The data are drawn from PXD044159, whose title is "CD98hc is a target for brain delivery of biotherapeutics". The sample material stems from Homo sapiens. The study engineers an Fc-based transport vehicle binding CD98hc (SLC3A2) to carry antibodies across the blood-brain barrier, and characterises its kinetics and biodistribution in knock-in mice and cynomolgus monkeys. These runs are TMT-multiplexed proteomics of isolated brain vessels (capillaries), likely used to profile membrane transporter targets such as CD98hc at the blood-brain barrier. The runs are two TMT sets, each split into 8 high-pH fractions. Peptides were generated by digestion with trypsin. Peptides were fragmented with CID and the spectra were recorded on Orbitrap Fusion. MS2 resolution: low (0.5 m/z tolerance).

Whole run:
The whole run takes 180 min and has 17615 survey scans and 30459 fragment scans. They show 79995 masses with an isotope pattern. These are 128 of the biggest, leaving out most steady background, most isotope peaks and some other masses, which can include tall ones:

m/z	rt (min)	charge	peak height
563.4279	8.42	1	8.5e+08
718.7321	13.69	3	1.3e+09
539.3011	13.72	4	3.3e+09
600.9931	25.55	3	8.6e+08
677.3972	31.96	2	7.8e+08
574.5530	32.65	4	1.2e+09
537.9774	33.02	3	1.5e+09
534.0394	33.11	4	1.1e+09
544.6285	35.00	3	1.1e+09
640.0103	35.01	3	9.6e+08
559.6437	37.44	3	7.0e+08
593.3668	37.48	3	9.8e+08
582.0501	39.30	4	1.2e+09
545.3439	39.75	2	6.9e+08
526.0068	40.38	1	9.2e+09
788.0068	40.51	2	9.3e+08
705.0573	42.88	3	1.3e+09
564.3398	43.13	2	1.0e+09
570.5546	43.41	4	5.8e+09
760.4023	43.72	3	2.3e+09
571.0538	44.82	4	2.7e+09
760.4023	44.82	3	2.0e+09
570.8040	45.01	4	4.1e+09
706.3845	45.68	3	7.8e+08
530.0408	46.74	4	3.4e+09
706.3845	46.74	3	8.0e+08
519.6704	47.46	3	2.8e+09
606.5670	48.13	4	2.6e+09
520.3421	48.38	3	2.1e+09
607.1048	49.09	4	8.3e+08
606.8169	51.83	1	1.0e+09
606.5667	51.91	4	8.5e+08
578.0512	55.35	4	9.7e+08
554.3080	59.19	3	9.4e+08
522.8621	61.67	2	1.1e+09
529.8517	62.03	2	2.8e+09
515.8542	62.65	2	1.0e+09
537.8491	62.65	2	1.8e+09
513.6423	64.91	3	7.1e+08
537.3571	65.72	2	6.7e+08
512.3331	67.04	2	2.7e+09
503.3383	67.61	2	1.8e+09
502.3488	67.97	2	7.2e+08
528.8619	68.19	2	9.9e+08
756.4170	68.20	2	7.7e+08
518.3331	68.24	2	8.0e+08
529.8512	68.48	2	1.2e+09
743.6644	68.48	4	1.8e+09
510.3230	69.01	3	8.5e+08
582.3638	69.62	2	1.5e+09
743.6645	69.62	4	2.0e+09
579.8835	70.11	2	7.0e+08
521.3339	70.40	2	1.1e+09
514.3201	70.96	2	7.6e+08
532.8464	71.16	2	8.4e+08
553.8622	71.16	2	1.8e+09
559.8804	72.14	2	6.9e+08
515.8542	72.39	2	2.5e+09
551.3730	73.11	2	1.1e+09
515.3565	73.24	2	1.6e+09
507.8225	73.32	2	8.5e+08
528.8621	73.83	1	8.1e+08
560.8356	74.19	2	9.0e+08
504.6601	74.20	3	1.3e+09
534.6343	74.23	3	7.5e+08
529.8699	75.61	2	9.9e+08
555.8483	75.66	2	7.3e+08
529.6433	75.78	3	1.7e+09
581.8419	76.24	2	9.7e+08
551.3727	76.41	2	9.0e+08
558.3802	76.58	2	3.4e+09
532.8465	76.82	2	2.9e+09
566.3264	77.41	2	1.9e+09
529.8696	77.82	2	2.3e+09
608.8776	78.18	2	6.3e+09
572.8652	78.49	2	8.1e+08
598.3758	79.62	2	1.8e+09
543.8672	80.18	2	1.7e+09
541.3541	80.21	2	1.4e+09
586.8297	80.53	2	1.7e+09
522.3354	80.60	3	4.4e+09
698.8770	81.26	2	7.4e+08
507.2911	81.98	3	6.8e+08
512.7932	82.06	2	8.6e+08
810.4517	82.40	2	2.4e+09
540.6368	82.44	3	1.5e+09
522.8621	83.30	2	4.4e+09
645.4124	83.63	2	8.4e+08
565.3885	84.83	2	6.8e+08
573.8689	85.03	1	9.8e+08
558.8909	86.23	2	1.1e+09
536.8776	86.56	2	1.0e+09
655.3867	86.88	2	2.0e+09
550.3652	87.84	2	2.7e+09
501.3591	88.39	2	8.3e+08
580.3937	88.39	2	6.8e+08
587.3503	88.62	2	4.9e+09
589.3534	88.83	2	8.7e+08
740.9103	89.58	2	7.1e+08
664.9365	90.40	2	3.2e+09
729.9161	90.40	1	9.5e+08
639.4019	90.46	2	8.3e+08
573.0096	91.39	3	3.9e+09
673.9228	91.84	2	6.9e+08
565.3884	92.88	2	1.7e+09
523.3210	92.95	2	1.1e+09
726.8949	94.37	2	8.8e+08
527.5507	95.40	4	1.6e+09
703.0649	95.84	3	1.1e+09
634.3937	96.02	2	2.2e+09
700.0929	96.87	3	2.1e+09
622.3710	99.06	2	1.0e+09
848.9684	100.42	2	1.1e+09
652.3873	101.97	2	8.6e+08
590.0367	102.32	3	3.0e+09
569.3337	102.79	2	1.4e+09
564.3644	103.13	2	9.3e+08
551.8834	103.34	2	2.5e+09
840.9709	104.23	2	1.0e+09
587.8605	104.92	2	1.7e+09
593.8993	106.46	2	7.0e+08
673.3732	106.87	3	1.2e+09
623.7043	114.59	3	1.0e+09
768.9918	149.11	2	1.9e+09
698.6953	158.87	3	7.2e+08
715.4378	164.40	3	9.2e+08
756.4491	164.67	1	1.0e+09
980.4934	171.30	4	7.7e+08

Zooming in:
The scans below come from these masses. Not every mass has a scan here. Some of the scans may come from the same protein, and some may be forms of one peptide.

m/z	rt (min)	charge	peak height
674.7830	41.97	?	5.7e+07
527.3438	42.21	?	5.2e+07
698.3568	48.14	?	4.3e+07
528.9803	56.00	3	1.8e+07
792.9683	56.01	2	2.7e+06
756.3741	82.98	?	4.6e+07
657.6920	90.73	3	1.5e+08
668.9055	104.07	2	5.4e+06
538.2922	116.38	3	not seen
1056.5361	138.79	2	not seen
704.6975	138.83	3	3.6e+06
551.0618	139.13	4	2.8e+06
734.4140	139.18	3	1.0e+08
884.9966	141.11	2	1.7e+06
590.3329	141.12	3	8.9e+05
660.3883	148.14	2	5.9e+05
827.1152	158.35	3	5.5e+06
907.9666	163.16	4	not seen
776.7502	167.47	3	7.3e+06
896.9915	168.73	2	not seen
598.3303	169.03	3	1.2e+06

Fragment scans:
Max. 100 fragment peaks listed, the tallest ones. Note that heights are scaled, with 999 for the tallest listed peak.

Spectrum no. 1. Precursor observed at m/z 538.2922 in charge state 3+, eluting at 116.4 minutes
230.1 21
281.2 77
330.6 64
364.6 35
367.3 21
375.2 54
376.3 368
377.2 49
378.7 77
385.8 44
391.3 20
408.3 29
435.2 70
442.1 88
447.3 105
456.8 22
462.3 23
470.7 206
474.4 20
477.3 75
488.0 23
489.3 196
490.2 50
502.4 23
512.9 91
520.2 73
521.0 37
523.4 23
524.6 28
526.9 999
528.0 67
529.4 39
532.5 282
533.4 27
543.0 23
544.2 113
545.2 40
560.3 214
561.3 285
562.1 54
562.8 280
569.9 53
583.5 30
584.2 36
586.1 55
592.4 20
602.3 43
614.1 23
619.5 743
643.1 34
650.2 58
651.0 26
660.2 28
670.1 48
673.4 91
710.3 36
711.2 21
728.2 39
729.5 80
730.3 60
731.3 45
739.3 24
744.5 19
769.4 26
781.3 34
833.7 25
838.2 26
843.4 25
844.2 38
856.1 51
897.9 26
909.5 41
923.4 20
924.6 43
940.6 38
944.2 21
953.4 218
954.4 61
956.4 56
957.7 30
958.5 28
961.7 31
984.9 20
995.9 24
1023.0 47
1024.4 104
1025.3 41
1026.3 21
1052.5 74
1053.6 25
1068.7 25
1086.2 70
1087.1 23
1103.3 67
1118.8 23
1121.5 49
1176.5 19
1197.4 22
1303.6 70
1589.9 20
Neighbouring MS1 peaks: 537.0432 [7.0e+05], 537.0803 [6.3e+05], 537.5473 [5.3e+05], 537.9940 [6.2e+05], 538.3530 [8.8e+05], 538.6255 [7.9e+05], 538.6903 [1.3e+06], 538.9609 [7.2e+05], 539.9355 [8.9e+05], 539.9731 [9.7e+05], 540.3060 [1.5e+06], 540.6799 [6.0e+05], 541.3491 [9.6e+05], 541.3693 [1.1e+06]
Fragment ions: 376.3 [y1] | 377.2 [y1 M+1] | 447.3 [y2] | 462.3 [a2] | 477.3 [b6^2] | 526.9 [b7^2] | 532.5 [p-H2O^3] | 544.2 [y3-NH3] | 545.2 [y3-NH3 M+1] | 561.3 [y3] | 619.5 [b9^2] | 650.2 [b3] | 781.3 [b4] | 953.4 [b6] | 954.4 [b6 M+1] | 1052.5 [b7] | 1053.6 [b7 M+1]
Plausible peptides:
* [+229.1629]-LFC[+57.0215]MGDVNAK[+229.1629] - very strong
Source protein: KN motif and ankyrin repeat domain-containing protein 3 (KANK3, Q6NY19)

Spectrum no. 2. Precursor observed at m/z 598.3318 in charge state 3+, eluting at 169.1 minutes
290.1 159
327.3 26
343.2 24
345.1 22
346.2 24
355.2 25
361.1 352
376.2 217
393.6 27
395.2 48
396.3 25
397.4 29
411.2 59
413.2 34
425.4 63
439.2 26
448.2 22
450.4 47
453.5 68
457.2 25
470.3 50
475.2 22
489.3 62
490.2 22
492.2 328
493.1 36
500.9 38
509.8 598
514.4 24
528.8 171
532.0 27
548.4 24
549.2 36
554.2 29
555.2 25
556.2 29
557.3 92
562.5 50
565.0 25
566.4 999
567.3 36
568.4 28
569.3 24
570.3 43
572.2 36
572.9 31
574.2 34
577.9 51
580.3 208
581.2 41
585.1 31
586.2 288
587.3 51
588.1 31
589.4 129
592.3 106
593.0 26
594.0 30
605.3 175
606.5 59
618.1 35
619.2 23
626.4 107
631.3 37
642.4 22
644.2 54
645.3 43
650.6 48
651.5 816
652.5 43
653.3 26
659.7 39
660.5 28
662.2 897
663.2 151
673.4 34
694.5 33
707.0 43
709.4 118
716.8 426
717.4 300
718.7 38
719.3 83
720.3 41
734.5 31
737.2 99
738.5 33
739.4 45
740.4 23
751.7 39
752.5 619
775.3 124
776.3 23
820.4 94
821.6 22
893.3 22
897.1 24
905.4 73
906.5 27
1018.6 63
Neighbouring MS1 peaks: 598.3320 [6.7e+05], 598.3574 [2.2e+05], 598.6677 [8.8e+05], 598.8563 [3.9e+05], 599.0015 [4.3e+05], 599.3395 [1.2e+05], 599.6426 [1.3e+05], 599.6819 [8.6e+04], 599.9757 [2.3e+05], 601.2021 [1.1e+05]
Fragment ions: 290.1 [y2] | 361.1 [y3] | 448.2 [b2] | 492.2 [y4] | 493.1 [y4 M+1] | 509.8 [b8^2] | 528.8 [y10^2] | 549.2 [b3] | 557.3 [b9-H2O^2] | 566.4 [b9^2] | 592.3 [p-H2O^3] | 605.3 [y5] | 606.5 [y5 M+1] | 651.5 [b11^2] | 662.2 [y6] | 663.2 [y6 M+1] | 709.4 [a5] | 716.8 [b12^2] | 719.3 [b5-H2O] | 720.3 [b5-H2O M+1] | 737.2 [b5] | 752.5 [b13^2] | 775.3 [y7] | 776.3 [y7 M+1] | 905.4 [b7] | 906.5 [b7 M+1] | 1018.6 [b8]
Plausible peptides:
* [+229.1629]-AFTSTPALLGLMADR - very strong
Source protein: Ral guanine nucleotide dissociation stimulator-like 2 (RGL2, O15211)

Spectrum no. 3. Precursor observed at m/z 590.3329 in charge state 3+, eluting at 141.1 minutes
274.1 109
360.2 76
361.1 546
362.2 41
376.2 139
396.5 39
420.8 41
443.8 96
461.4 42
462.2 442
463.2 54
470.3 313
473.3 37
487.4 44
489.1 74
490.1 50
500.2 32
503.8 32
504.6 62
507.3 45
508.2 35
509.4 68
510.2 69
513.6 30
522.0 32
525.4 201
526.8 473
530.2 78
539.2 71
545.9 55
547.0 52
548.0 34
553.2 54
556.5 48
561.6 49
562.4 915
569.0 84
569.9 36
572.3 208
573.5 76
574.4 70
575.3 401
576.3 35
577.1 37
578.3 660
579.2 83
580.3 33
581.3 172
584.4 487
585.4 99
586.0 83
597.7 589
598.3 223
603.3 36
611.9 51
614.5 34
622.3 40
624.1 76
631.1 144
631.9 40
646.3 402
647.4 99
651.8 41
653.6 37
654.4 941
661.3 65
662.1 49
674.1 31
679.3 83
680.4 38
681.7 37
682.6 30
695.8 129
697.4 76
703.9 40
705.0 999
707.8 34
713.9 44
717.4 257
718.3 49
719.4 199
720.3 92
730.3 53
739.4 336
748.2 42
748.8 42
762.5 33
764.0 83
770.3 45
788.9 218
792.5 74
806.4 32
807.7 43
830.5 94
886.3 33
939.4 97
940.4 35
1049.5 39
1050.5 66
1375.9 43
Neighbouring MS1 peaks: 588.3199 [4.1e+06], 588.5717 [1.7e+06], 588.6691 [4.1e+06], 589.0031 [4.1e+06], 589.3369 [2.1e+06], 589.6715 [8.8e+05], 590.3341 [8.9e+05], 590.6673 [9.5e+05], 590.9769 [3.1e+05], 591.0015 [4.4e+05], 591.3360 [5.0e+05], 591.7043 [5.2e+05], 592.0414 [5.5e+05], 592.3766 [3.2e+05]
Fragment ions: 274.1 [y2] | 361.1 [y3] | 362.2 [y3 M+1] | 462.2 [y4] | 463.2 [y4 M+1] | 470.3 [b7^2] | 526.8 [b8^2] | 545.9 [y10^2] | 562.4 [b9^2] | 572.3 [y11-H2O^2] | 575.3 [y5] | 576.3 [y5 M+1] | 581.3 [y11^2] | 584.4 [p-H2O^3] | 597.7 [b10^2] | 646.3 [y6] | 647.4 [y6 M+1] | 654.4 [b11^2] | 661.3 [b5-H2O] | 679.3 [b5] | 680.4 [b5 M+1] | 695.8 [b12-H2O^2] | 705.0 [b12^2] | 717.4 [y7] | 718.3 [y7 M+1] | 739.4 [b13-H2O^2] | 788.9 [b14-H2O^2] | 792.5 [b6] | 830.5 [y8] | 939.4 [b7] | 940.4 [b7 M+1]
Plausible peptides:
* [+229.1629]-AGYSALM[+15.9949]LAALTSVR - very strong
Source protein: KN motif and ankyrin repeat domain-containing protein 3 (KANK3, Q6NY19)

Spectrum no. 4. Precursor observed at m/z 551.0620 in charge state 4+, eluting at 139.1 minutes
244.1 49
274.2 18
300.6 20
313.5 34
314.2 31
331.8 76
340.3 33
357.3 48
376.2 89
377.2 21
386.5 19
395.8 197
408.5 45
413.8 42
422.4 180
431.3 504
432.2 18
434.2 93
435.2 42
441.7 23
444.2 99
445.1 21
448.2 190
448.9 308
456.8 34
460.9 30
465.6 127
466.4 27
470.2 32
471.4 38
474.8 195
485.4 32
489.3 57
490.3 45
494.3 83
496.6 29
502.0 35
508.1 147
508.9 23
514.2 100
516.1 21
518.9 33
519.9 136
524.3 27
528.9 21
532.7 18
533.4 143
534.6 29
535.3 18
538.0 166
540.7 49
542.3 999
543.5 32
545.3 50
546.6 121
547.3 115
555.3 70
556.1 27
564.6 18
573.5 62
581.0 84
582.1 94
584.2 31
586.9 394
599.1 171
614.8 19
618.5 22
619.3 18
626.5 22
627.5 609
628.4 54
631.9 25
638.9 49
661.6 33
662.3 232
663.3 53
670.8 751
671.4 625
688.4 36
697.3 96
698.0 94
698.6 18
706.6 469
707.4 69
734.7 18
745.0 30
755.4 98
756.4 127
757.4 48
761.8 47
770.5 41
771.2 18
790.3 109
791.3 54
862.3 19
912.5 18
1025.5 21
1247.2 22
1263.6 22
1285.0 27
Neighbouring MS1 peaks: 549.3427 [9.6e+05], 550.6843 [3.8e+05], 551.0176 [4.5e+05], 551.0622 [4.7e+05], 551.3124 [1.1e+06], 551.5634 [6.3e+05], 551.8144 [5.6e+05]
Fragment ions: 395.8 [b5^2] | 431.3 [b6^2] | 434.2 [b2] | 444.2 [y4] | 445.1 [y4 M+1] | 474.8 [b7^2] | 514.2 [y15^3] | 519.9 [y9^2] | 538.0 [b9-H2O^2] | 555.3 [y10^2] | 582.1 [b10^2 or y5-H2O] | 599.1 [y11^2] | 627.5 [y12^2] | 631.9 [b11^2] | 662.3 [b4] | 663.3 [b4 M+1] | 670.8 [y13^2] | 688.4 [b12^2] | 697.3 [y14-H2O^2] | 706.6 [y14^2] | 745.0 [b13^2] | 770.5 [y15^2] | 790.3 [b5] | 791.3 [b5 M+1]
Plausible peptides:
* [+229.1629]-GFLDQASGSAVLLLRPGDR - very strong
Source protein: Collagen alpha-1(VIII) chain (COL8A1, P27658)

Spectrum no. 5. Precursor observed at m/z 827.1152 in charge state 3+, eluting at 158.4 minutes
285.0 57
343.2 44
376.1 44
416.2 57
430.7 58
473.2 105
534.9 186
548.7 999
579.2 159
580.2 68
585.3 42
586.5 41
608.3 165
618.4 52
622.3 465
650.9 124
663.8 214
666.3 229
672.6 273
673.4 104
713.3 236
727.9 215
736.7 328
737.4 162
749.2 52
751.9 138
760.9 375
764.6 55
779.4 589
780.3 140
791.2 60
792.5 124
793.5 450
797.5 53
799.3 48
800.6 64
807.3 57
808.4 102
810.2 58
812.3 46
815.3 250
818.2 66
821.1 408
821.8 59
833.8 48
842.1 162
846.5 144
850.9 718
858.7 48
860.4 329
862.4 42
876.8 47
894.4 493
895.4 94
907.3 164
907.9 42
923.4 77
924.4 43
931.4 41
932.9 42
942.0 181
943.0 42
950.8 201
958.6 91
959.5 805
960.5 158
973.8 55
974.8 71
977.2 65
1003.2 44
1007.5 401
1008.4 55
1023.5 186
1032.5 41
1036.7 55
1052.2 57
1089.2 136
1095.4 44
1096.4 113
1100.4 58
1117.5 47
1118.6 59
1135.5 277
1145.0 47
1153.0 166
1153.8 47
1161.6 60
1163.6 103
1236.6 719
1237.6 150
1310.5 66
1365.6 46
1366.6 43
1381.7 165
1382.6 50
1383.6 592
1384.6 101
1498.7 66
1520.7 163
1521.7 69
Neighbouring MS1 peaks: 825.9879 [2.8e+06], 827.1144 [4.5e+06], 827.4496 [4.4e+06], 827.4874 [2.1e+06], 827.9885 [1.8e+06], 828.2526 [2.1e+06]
Fragment ions: 343.2 [b1] | 416.2 [y3] | 548.7 [b7^2] | 579.2 [y4] | 580.2 [y4 M+1] | 585.3 [b3] | 622.3 [b8^2] | 663.8 [b9-H2O^2] | 666.3 [y5] | 672.6 [b9^2] | 713.3 [b4] | 727.9 [b10-H2O^2] | 736.7 [b10^2] | 751.9 [y12-H2O^2] | 760.9 [y12^2] | 779.4 [y6] | 780.3 [y6 M+1] | 793.5 [b11^2] | 821.1 [p-H2O^3] | 842.1 [b12-H2O^2] | 850.9 [b12^2] | 860.4 [b5] | 894.4 [y7] | 895.4 [y7 M+1] | 907.3 [b13^2] | 942.0 [b14-H2O^2] | 950.8 [b14^2] | 959.5 [b6] | 960.5 [b6 M+1] | 1007.5 [y8] | 1008.4 [y8 M+1] | 1023.5 [b15-H2O^2] | 1032.5 [b15^2] | 1089.2 [b16^2] | 1096.4 [b7] | 1117.5 [y9-H2O] | 1135.5 [y9] | 1153.0 [b17^2] | 1236.6 [y10] | 1237.6 [y10 M+1] | 1365.6 [y11-H2O] | 1383.6 [y11] | 1384.6 [y11 M+1] | 1520.7 [y12] | 1521.7 [y12 M+1]
Plausible peptides:
* [+229.1629]-LNQQFVHFTQLDLSYLQR - very strong
Source protein: Alpha-1,3-mannosyl-glycoprotein 2-beta-N-acetylglucosaminyltransferase (MGAT1, P26572)

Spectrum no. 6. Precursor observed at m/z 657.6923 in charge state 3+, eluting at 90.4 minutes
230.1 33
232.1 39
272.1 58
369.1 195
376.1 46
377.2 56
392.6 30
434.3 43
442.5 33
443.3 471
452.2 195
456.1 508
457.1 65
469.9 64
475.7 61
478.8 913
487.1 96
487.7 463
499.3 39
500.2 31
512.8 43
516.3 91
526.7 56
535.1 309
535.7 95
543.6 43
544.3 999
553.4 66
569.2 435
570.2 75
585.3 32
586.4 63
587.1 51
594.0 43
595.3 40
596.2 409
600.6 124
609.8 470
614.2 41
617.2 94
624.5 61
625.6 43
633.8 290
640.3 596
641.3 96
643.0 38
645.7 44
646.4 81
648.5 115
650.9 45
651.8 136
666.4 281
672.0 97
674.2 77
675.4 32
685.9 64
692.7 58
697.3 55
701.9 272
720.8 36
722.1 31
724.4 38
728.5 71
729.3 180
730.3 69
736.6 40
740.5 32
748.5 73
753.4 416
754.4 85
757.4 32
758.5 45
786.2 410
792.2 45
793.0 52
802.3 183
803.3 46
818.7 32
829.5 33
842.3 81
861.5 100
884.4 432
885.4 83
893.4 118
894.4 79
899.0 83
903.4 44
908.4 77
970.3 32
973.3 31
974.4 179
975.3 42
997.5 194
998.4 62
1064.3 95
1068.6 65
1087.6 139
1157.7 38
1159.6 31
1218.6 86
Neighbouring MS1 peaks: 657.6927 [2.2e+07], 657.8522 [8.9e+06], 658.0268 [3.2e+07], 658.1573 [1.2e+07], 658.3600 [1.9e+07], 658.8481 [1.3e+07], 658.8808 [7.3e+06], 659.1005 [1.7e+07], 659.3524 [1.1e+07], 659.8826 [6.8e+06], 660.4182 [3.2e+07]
Fragment ions: 232.1 [y2] | 369.1 [y3] | 452.2 [y13^3 or b7^2] | 456.1 [y4] | 457.1 [y4 M+1] | 478.8 [b8-H2O^2] | 487.7 [b8^2] | 516.3 [b3] | 535.1 [y10^2 or b9-H2O^2] | 544.3 [b9^2] | 569.2 [y5] | 570.2 [y5 M+1] | 585.3 [y11^2] | 609.8 [b10^2] | 617.2 [b4] | 640.3 [y6] | 641.3 [y6 M+1] | 651.8 [p-H2O^3] | 666.4 [b11^2] | 674.2 [b5] | 675.4 [b5 M+1] | 701.9 [b12^2] | 728.5 [y14^2] | 753.4 [y7] | 754.4 [y7 M+1] | 802.3 [b6] | 803.3 [b6 M+1] | 861.5 [b15-H2O^2] | 884.4 [y8] | 885.4 [y8 M+1] | 899.0 [b16^2] | 903.4 [b7] | 974.4 [b8] | 975.3 [b8 M+1] | 997.5 [y9] | 998.4 [y9 M+1] | 1068.6 [y10] | 1087.6 [b9] | 1218.6 [b10]
Plausible peptides:
* [+229.1629]-ASQTGQTALMLAISHGR - very strong
Source protein: KN motif and ankyrin repeat domain-containing protein 3 (KANK3, Q6NY19)

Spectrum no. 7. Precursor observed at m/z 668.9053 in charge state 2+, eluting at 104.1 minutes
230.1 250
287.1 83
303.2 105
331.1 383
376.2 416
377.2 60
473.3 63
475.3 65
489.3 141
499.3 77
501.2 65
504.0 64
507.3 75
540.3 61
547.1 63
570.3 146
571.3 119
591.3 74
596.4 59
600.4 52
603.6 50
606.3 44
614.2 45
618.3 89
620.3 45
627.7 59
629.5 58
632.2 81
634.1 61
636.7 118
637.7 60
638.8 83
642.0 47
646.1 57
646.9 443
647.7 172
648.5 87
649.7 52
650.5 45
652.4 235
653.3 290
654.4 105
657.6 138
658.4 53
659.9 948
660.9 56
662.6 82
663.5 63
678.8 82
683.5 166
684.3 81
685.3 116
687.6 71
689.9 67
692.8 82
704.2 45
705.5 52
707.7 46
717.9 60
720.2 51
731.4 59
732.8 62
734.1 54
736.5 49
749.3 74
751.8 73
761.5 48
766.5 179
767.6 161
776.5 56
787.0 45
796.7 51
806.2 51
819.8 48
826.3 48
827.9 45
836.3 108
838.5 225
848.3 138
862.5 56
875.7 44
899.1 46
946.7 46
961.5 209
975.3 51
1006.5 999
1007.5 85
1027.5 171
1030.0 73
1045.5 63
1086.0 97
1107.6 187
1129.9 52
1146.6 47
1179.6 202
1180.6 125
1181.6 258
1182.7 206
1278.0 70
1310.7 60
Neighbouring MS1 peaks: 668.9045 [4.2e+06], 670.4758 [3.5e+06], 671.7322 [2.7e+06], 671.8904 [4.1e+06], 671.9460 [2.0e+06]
Fragment ions: 303.2 [a1] | 331.1 [b1] | 376.2 [y1] | 377.2 [y1 M+1] | 489.3 [y2] | 499.3 [b3] | 652.4 [y3] | 659.9 [p-H2O^2] | 685.3 [b4] | 838.5 [y4] | 848.3 [b5] | 961.5 [b6] | 1006.5 [y6] | 1007.5 [y6 M+1]
Plausible peptides:
* [+229.1629]-TPAWYLK[+229.1629] - strong
Source protein: Mitogen-activated protein kinase kinase kinase 5 (MAP3K5, Q99683)

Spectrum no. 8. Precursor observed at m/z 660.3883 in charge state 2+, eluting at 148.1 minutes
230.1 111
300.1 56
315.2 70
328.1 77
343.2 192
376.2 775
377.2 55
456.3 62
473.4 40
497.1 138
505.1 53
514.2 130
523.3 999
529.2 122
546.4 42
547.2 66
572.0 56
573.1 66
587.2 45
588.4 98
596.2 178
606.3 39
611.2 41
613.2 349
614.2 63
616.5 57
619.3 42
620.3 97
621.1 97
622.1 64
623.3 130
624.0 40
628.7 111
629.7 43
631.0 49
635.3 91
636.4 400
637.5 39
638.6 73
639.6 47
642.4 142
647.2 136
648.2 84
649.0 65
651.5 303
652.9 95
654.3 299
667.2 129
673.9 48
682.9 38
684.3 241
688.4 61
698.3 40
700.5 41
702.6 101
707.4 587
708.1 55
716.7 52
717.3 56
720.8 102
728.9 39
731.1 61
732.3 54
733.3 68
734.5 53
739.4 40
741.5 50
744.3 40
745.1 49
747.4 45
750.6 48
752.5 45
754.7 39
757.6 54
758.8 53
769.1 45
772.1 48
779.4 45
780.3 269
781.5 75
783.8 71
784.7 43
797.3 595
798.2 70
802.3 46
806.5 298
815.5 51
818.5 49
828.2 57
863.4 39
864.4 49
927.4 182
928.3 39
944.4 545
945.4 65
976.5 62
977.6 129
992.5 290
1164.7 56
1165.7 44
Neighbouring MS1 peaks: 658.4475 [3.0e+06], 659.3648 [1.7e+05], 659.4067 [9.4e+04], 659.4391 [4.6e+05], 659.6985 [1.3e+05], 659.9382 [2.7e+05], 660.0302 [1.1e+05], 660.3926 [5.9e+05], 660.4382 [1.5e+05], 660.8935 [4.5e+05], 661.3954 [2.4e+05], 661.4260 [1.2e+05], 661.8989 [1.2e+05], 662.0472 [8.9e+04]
Fragment ions: 300.1 [a4] | 328.1 [b4] | 376.2 [y1] | 377.2 [y1 M+1] | 497.1 [b5-NH3 or y6^2] | 514.2 [b5] | 523.3 [y2] | 596.2 [b6-NH3] | 613.2 [b6] | 614.2 [b6 M+1] | 619.3 [y3-NH3] | 636.4 [y3] | 637.5 [y3 M+1] | 651.5 [p-H2O^2] | 667.2 [b7-NH3] | 684.3 [b7] | 707.4 [y4] | 779.4 [b8-H2O] | 780.3 [b8-NH3] | 781.5 [b8-NH3 M+1] | 797.3 [b8] | 798.2 [b8 M+1] | 806.5 [y5] | 927.4 [b9-NH3] | 928.3 [b9-NH3 M+1] | 944.4 [b9] | 945.4 [b9 M+1] | 992.5 [y6]
Plausible peptides:
* GGNVWVALFK[+229.1629] - very strong
Source protein: Collagen alpha-1(VIII) chain (COL8A1, P27658)

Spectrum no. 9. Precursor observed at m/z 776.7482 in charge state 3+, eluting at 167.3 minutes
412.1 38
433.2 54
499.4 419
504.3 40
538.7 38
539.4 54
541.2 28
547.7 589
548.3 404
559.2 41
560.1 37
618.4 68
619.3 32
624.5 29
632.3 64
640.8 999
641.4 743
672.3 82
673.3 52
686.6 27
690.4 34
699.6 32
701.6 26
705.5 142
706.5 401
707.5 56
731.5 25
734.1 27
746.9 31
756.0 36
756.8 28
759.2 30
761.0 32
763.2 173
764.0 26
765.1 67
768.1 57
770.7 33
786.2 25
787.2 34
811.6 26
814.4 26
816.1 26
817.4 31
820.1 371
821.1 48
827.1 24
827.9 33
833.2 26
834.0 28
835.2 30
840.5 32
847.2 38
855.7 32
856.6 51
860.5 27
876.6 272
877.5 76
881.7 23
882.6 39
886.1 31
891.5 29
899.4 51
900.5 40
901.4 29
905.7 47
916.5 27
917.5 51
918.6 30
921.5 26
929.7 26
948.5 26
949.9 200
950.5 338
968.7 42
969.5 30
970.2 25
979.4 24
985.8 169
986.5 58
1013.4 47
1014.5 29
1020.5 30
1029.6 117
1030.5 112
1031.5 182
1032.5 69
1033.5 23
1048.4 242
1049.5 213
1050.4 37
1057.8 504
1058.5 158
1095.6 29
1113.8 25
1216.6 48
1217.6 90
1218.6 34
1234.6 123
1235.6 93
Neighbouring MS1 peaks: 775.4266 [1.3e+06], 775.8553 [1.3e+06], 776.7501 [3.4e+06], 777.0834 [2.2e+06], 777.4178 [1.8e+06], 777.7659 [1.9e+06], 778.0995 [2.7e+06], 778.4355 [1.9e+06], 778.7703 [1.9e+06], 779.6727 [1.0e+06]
Fragment ions: 433.2 [y2] | 499.4 [y7^2] | 618.4 [y4] | 619.3 [y4 M+1] | 640.8 [y9^2] | 672.3 [b7-H2O] | 690.4 [b7] | 705.5 [y17^3] | 706.5 [y10^2] | 731.5 [y5] | 763.2 [y11^2] | 820.1 [y12^2] | 860.5 [y6] | 876.6 [y13^2] | 917.5 [b9] | 918.6 [b9 M+1] | 949.9 [y14^2] | 985.8 [y15^2] | 1031.5 [b10-NH3] | 1032.5 [b10-NH3 M+1] | 1048.4 [b10] | 1057.8 [y17^2] | 1217.6 [b11-NH3] | 1218.6 [b11-NH3 M+1] | 1234.6 [b11] | 1235.6 [b11 M+1]
Plausible peptides:
* TLGSAFLNIMWPHEIANGK[+229.1629] - very strong
Source protein: Integrin alpha-7 (ITGA7, Q13683)

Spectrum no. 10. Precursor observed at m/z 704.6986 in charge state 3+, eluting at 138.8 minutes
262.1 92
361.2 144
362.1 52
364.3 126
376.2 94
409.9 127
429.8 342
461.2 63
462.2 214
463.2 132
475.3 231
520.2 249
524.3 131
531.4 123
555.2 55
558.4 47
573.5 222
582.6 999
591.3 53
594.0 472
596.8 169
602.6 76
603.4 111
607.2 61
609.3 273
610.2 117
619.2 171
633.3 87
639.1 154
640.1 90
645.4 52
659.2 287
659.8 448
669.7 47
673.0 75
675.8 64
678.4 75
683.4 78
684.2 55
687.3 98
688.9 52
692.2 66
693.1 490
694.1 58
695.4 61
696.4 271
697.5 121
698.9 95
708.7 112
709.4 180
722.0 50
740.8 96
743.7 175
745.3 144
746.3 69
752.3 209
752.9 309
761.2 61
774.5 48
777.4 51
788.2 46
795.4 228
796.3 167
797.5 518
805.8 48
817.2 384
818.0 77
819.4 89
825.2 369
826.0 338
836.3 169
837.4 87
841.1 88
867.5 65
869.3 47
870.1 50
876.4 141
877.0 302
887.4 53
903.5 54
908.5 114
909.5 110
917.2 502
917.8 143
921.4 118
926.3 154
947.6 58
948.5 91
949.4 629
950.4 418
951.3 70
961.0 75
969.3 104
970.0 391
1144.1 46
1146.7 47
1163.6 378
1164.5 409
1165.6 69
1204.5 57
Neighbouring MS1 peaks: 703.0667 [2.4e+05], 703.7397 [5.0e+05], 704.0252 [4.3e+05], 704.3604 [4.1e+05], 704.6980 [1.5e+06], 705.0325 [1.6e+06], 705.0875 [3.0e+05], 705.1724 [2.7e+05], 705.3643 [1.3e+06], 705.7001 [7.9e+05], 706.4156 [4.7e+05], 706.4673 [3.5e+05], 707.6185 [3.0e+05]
Fragment ions: 262.1 [y2] | 361.2 [y3] | 461.2 [b2] | 462.2 [y4] | 573.5 [y11-H2O^2] | 582.6 [y11^2] | 591.3 [y5-H2O] | 594.0 [b10-H2O^2] | 609.3 [y5] | 610.2 [y5 M+1] | 639.1 [y12^2] | 678.4 [y6-H2O] | 696.4 [y6] | 697.5 [y6 M+1] | 698.9 [p-H2O^3] | 709.4 [b12^2] | 752.3 [b13^2] | 777.4 [y7-H2O] | 795.4 [y7] | 836.3 [b6] | 837.4 [b6 M+1] | 867.5 [b15-H2O^2] | 876.4 [b15^2] | 908.5 [y8] | 917.2 [b16-H2O^2] | 921.4 [a7] | 949.4 [b7] | 950.4 [b7 M+1] | 1163.6 [y11] | 1204.5 [b10]
Plausible peptides:
* [+229.1629]-C[+57.0215]AAGSC[+57.0215]IPSAIVSFTVSR - very strong
Source protein: Membrane protein MLC1 (MLC1, Q15049)

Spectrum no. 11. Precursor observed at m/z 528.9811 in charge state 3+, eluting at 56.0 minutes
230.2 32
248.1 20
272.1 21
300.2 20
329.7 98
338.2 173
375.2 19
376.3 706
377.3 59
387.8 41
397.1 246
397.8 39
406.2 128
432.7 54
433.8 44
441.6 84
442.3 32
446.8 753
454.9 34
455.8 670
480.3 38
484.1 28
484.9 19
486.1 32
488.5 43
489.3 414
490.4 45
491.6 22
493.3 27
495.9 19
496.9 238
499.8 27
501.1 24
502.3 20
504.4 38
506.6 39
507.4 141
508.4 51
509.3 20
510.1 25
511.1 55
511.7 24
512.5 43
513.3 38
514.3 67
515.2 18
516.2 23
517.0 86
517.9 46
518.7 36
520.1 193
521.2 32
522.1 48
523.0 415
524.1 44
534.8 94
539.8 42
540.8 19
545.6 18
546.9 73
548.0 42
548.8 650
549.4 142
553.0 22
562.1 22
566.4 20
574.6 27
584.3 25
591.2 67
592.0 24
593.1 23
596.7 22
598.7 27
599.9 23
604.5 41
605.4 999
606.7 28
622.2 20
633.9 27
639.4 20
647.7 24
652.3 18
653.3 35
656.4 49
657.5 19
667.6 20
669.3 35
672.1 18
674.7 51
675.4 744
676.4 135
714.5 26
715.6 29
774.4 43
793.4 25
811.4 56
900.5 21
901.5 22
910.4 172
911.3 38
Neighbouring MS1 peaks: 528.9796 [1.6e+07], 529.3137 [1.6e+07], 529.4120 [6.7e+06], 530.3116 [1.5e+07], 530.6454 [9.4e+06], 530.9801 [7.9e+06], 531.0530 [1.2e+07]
Fragment ions: 338.2 [y3^2] | 376.3 [y1] | 377.3 [y1 M+1] | 397.1 [b6-H2O^2] | 406.2 [b6^2] | 446.8 [b7-H2O^2] | 455.8 [b7^2] | 489.3 [y2] | 490.4 [y2 M+1] | 523.0 [p-H2O^3] | 548.8 [b8^2] | 566.4 [b3] | 605.4 [b9^2] | 653.3 [b4] | 675.4 [y3] | 676.4 [y3 M+1] | 774.4 [y4] | 811.4 [b6] | 910.4 [b7] | 911.3 [b7 M+1]
Plausible peptides:
* [+229.1629]-HQASGTVWLK[+229.1629] - very strong
Source protein: Integrin alpha-7 (ITGA7, Q13683)

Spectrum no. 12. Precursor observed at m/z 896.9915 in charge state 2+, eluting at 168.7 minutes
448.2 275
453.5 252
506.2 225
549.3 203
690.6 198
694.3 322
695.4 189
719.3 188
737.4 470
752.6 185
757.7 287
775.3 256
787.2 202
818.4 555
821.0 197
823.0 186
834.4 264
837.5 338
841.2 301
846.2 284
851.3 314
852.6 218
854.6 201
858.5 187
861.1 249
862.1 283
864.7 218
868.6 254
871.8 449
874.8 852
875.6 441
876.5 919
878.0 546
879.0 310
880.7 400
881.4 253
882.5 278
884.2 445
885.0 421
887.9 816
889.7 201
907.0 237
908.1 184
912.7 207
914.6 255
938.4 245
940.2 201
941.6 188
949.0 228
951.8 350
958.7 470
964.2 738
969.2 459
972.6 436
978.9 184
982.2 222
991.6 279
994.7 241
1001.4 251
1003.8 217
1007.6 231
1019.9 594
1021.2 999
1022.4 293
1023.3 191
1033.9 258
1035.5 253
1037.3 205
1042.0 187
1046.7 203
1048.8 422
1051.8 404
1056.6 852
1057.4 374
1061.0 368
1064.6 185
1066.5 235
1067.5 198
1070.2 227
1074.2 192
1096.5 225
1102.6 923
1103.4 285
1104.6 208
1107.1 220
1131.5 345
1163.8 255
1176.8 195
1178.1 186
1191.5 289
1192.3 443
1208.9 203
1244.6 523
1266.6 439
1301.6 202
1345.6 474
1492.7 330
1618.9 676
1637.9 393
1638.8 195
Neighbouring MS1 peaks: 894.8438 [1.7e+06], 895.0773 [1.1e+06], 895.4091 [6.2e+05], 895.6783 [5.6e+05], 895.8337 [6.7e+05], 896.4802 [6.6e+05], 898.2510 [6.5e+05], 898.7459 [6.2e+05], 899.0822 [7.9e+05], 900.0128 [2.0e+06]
Same neutral mass as scan 2, at another charge and at about the same time. Recurring here: that scan's b2, b3, b5 and y7.
Fragment ions: 448.2 [b2] | 549.3 [b3] | 719.3 [b5-H2O] | 737.4 [b5] | 775.3 [y7] | 834.4 [b6] | 887.9 [p-H2O^2] | 1056.6 [y10] | 1057.4 [y10 M+1] | 1131.5 [b9] | 1244.6 [y12] | 1345.6 [y13] | 1492.7 [y14] | 1618.9 [b14]
Plausible peptides:
* [+229.1629]-AFTSTPALLGLMADR - very strong
Source protein: Ral guanine nucleotide dissociation stimulator-like 2 (RGL2, O15211)

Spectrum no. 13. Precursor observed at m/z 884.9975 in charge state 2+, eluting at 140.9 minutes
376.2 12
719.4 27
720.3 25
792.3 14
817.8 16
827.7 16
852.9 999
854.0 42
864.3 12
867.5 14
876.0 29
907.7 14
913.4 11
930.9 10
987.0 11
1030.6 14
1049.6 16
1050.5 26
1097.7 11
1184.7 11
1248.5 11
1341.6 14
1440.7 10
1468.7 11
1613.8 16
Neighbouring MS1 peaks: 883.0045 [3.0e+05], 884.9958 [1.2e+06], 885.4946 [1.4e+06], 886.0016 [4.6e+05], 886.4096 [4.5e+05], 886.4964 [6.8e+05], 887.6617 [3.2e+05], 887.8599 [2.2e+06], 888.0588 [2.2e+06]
Fragment ions: 876.0 [p-H2O^2]
Plausible peptides:
* [+229.1629]-AGYSALM[+15.9949]LAALTSVR - weak
* [+229.1629]-AETGMAYRNLGK[+229.1629] - very weak
More than one peptide fits the precursor and some of the fragments.
Source protein: KN motif and ankyrin repeat domain-containing protein 3 (KANK3, Q6NY19), if the peptide is right

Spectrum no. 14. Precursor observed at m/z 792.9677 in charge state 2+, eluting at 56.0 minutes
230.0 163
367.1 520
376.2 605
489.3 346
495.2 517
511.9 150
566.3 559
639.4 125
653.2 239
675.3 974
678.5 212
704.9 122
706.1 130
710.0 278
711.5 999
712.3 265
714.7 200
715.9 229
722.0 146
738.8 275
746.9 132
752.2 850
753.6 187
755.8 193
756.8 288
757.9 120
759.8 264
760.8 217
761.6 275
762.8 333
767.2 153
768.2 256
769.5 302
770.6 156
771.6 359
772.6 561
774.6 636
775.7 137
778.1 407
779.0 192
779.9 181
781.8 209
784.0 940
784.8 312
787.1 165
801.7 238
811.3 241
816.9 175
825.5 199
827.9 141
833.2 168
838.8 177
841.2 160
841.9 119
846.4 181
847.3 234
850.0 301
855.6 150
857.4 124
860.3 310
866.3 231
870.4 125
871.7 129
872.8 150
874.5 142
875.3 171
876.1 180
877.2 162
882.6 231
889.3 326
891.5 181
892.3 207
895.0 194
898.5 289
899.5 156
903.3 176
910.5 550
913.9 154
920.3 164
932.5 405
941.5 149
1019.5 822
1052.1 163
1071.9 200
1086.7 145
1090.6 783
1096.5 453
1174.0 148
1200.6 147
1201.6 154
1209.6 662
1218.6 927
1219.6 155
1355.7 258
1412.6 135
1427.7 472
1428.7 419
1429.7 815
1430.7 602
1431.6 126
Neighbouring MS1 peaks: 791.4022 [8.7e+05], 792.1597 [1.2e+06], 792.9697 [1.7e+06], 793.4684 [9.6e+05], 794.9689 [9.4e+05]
Same neutral mass as scan 11, in a different charge state and at about the same time. Recurring here: that scan's b3, b4, b6, b7, y1, y2, y3 and y4.
Fragment ions: 367.1 [b1] | 376.2 [y1] | 489.3 [y2] | 495.2 [b2] | 566.3 [b3] | 653.2 [b4] | 675.3 [y3] | 774.6 [y4] | 775.7 [y4 M+1] | 784.0 [p-H2O^2] | 811.3 [b6] | 857.4 [y5-H2O] | 892.3 [b7-H2O] | 910.5 [b7] | 932.5 [y6] | 1019.5 [y7] | 1090.6 [y8] | 1096.5 [b8] | 1200.6 [y9-H2O] | 1201.6 [y9-NH3] | 1209.6 [b9] | 1218.6 [y9] | 1219.6 [y9 M+1]
Plausible peptides:
* [+229.1629]-HQASGTVWLK[+229.1629] - very strong
Source protein: Integrin alpha-7 (ITGA7, Q13683)

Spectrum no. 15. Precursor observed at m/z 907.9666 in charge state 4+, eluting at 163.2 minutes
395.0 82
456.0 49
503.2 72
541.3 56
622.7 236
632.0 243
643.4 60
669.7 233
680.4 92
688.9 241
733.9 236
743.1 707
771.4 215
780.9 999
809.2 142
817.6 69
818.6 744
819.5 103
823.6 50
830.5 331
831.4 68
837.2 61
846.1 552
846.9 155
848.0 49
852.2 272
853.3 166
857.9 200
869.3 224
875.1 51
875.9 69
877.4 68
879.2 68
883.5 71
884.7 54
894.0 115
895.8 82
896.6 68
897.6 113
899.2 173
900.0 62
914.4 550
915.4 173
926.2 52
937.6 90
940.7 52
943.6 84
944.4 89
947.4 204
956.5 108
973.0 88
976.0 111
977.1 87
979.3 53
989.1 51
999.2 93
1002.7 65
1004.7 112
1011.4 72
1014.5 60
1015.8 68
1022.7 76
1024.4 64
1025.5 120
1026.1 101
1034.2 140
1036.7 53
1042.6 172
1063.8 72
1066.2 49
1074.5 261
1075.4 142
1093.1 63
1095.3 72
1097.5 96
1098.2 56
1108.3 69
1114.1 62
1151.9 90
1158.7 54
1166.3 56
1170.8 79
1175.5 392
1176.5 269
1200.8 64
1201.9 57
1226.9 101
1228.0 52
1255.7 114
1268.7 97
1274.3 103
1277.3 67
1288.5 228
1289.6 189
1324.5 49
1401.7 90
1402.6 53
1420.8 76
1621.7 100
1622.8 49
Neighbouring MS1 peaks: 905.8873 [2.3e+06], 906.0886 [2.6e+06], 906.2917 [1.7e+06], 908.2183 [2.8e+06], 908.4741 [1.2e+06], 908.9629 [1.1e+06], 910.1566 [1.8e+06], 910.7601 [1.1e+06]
Fragment ions: 503.2 [y5] | 541.3 [b5^2] | 680.4 [b7^2] | 688.9 [b13^3] | 743.1 [b14^3] | 771.4 [b3-H2O] | 780.9 [b15^3] | 818.6 [b16^3] | 830.5 [b9^2] | 852.2 [b17^3] | 914.4 [y9] | 915.4 [y9 M+1] | 947.4 [b11^2 or y24^3] | 976.0 [y18-H2O^2] | 1074.5 [y10] | 1075.4 [y10 M+1] | 1170.8 [b15^2] | 1175.5 [y11] | 1176.5 [y11 M+1] | 1226.9 [b16^2] | 1268.7 [b17-H2O^2] | 1274.3 [y22^2] | 1288.5 [y12] | 1289.6 [y12 M+1] | 1401.7 [y13] | 1402.6 [y13 M+1] | 1621.7 [y15] | 1622.8 [y15 M+1]
Plausible peptides:
* [+229.1629]-SK[+229.1629]DYEFMWNPHLGYILTC[+57.0215]PSNLGTGLR at M+1 - moderate
* [+229.1629]-SK[+229.1629]DYEFMWNPHLGYILTC[+57.0215]PSN[+0.9840]LGTGLR - very weak
Deamidation and a 13C precursor both add about 1 Da.
Source protein: Creatine kinase B-type (CKB, P12277), if the peptide is right

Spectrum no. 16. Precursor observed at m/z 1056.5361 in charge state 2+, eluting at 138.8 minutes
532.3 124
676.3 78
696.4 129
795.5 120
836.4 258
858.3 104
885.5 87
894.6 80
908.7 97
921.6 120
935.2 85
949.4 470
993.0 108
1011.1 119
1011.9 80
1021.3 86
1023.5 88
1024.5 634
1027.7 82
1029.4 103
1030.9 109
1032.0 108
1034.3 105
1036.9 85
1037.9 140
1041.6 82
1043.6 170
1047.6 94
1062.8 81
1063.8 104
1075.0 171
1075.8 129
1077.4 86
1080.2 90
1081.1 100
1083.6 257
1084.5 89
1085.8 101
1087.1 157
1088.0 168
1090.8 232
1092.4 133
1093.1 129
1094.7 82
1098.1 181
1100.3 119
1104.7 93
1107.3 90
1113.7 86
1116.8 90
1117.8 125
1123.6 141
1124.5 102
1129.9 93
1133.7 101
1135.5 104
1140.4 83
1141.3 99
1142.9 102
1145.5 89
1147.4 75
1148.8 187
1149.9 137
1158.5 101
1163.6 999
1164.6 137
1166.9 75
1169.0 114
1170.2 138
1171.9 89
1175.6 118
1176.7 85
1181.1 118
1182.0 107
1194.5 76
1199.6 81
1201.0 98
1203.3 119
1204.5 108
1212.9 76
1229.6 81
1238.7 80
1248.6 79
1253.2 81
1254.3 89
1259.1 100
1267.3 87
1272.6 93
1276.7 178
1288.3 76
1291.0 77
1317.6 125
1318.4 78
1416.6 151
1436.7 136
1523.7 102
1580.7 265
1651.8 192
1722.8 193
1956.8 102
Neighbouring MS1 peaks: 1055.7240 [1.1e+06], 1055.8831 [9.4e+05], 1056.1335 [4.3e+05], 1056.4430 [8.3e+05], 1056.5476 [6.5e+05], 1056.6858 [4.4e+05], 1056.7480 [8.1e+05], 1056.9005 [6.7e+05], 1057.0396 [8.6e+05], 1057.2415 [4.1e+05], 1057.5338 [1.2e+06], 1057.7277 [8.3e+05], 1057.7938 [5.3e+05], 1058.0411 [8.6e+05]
Same neutral mass as scan 10, at another charge and at about the same time. The peaks in common include scan 10's b6, b7, y6, y7 and y11.
Fragment ions: 532.3 [b3] | 676.3 [b5] | 696.4 [y6] | 795.5 [y7] | 836.4 [b6] | 949.4 [b7] | 1047.6 [p-H2O^2] | 1163.6 [y11] | 1164.6 [y11 M+1] | 1276.7 [y12] | 1317.6 [b11] | 1416.6 [b12] | 1436.7 [y13] | 1523.7 [y14] | 1580.7 [y15] | 1651.8 [y16] | 1722.8 [y17]
Plausible peptides:
* [+229.1629]-C[+57.0215]AAGSC[+57.0215]IPSAIVSFTVSR - strong
Source protein: Membrane protein MLC1 (MLC1, Q15049)

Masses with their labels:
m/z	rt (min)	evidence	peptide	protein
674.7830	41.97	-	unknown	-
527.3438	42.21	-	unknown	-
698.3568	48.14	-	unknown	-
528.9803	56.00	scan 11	[+229.1629]-HQASGTVWLK[+229.1629]	ITGA7
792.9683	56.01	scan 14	[+229.1629]-HQASGTVWLK[+229.1629]	ITGA7
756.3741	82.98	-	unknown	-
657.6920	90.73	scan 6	[+229.1629]-ASQTGQTALMLAISHGR	KANK3
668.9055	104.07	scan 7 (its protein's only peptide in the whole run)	[+229.1629]-TPAWYLK[+229.1629]	MAP3K5 (rests on one peptide)
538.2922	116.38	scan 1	[+229.1629]-LFC[+57.0215]MGDVNAK[+229.1629]	KANK3
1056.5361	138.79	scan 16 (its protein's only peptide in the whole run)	[+229.1629]-C[+57.0215]AAGSC[+57.0215]IPSAIVSFTVSR	MLC1 (rests on one peptide)
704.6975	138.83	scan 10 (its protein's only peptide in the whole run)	[+229.1629]-C[+57.0215]AAGSC[+57.0215]IPSAIVSFTVSR	MLC1 (rests on one peptide)
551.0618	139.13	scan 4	[+229.1629]-GFLDQASGSAVLLLRPGDR	COL8A1
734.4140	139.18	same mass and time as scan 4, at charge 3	[+229.1629]-GFLDQASGSAVLLLRPGDR	COL8A1
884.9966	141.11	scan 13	[+229.1629]-AGYSALM[+15.9949]LAALTSVR (uncertain)	KANK3, if the peptide is right
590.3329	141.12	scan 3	[+229.1629]-AGYSALM[+15.9949]LAALTSVR	KANK3
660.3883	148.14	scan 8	GGNVWVALFK[+229.1629]	COL8A1
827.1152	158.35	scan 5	[+229.1629]-LNQQFVHFTQLDLSYLQR	MGAT1
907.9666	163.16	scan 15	[+229.1629]-SK[+229.1629]DYEFMWNPHLGYILTC[+57.0215]PSNLGTGLR at M+1 (uncertain)	CKB, if the peptide is right
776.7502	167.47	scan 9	TLGSAFLNIMWPHEIANGK[+229.1629]	ITGA7
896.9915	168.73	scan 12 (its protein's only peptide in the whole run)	[+229.1629]-AFTSTPALLGLMADR	RGL2 (rests on one peptide)
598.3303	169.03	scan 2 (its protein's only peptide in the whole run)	[+229.1629]-AFTSTPALLGLMADR	RGL2 (rests on one peptide)

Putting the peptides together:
- Scans 1, 3 and 6: 3 peptides of KN motif and ankyrin repeat domain-containing protein 3 (KANK3, Q6NY19). These scans cover residues 656-670 and 682-708 of its 821 residues. Scan 13 may belong here too.
- Scans 4 and 8: 2 peptides of Collagen alpha-1(VIII) chain (COL8A1, P27658). These scans cover residues 671-680 and 695-713 of its 744 residues.
- Scans 9, 11 and 14: 2 peptides of Integrin alpha-7 (ITGA7, Q13683). These scans cover residues 599-608 and 899-917 of its 1181 residues.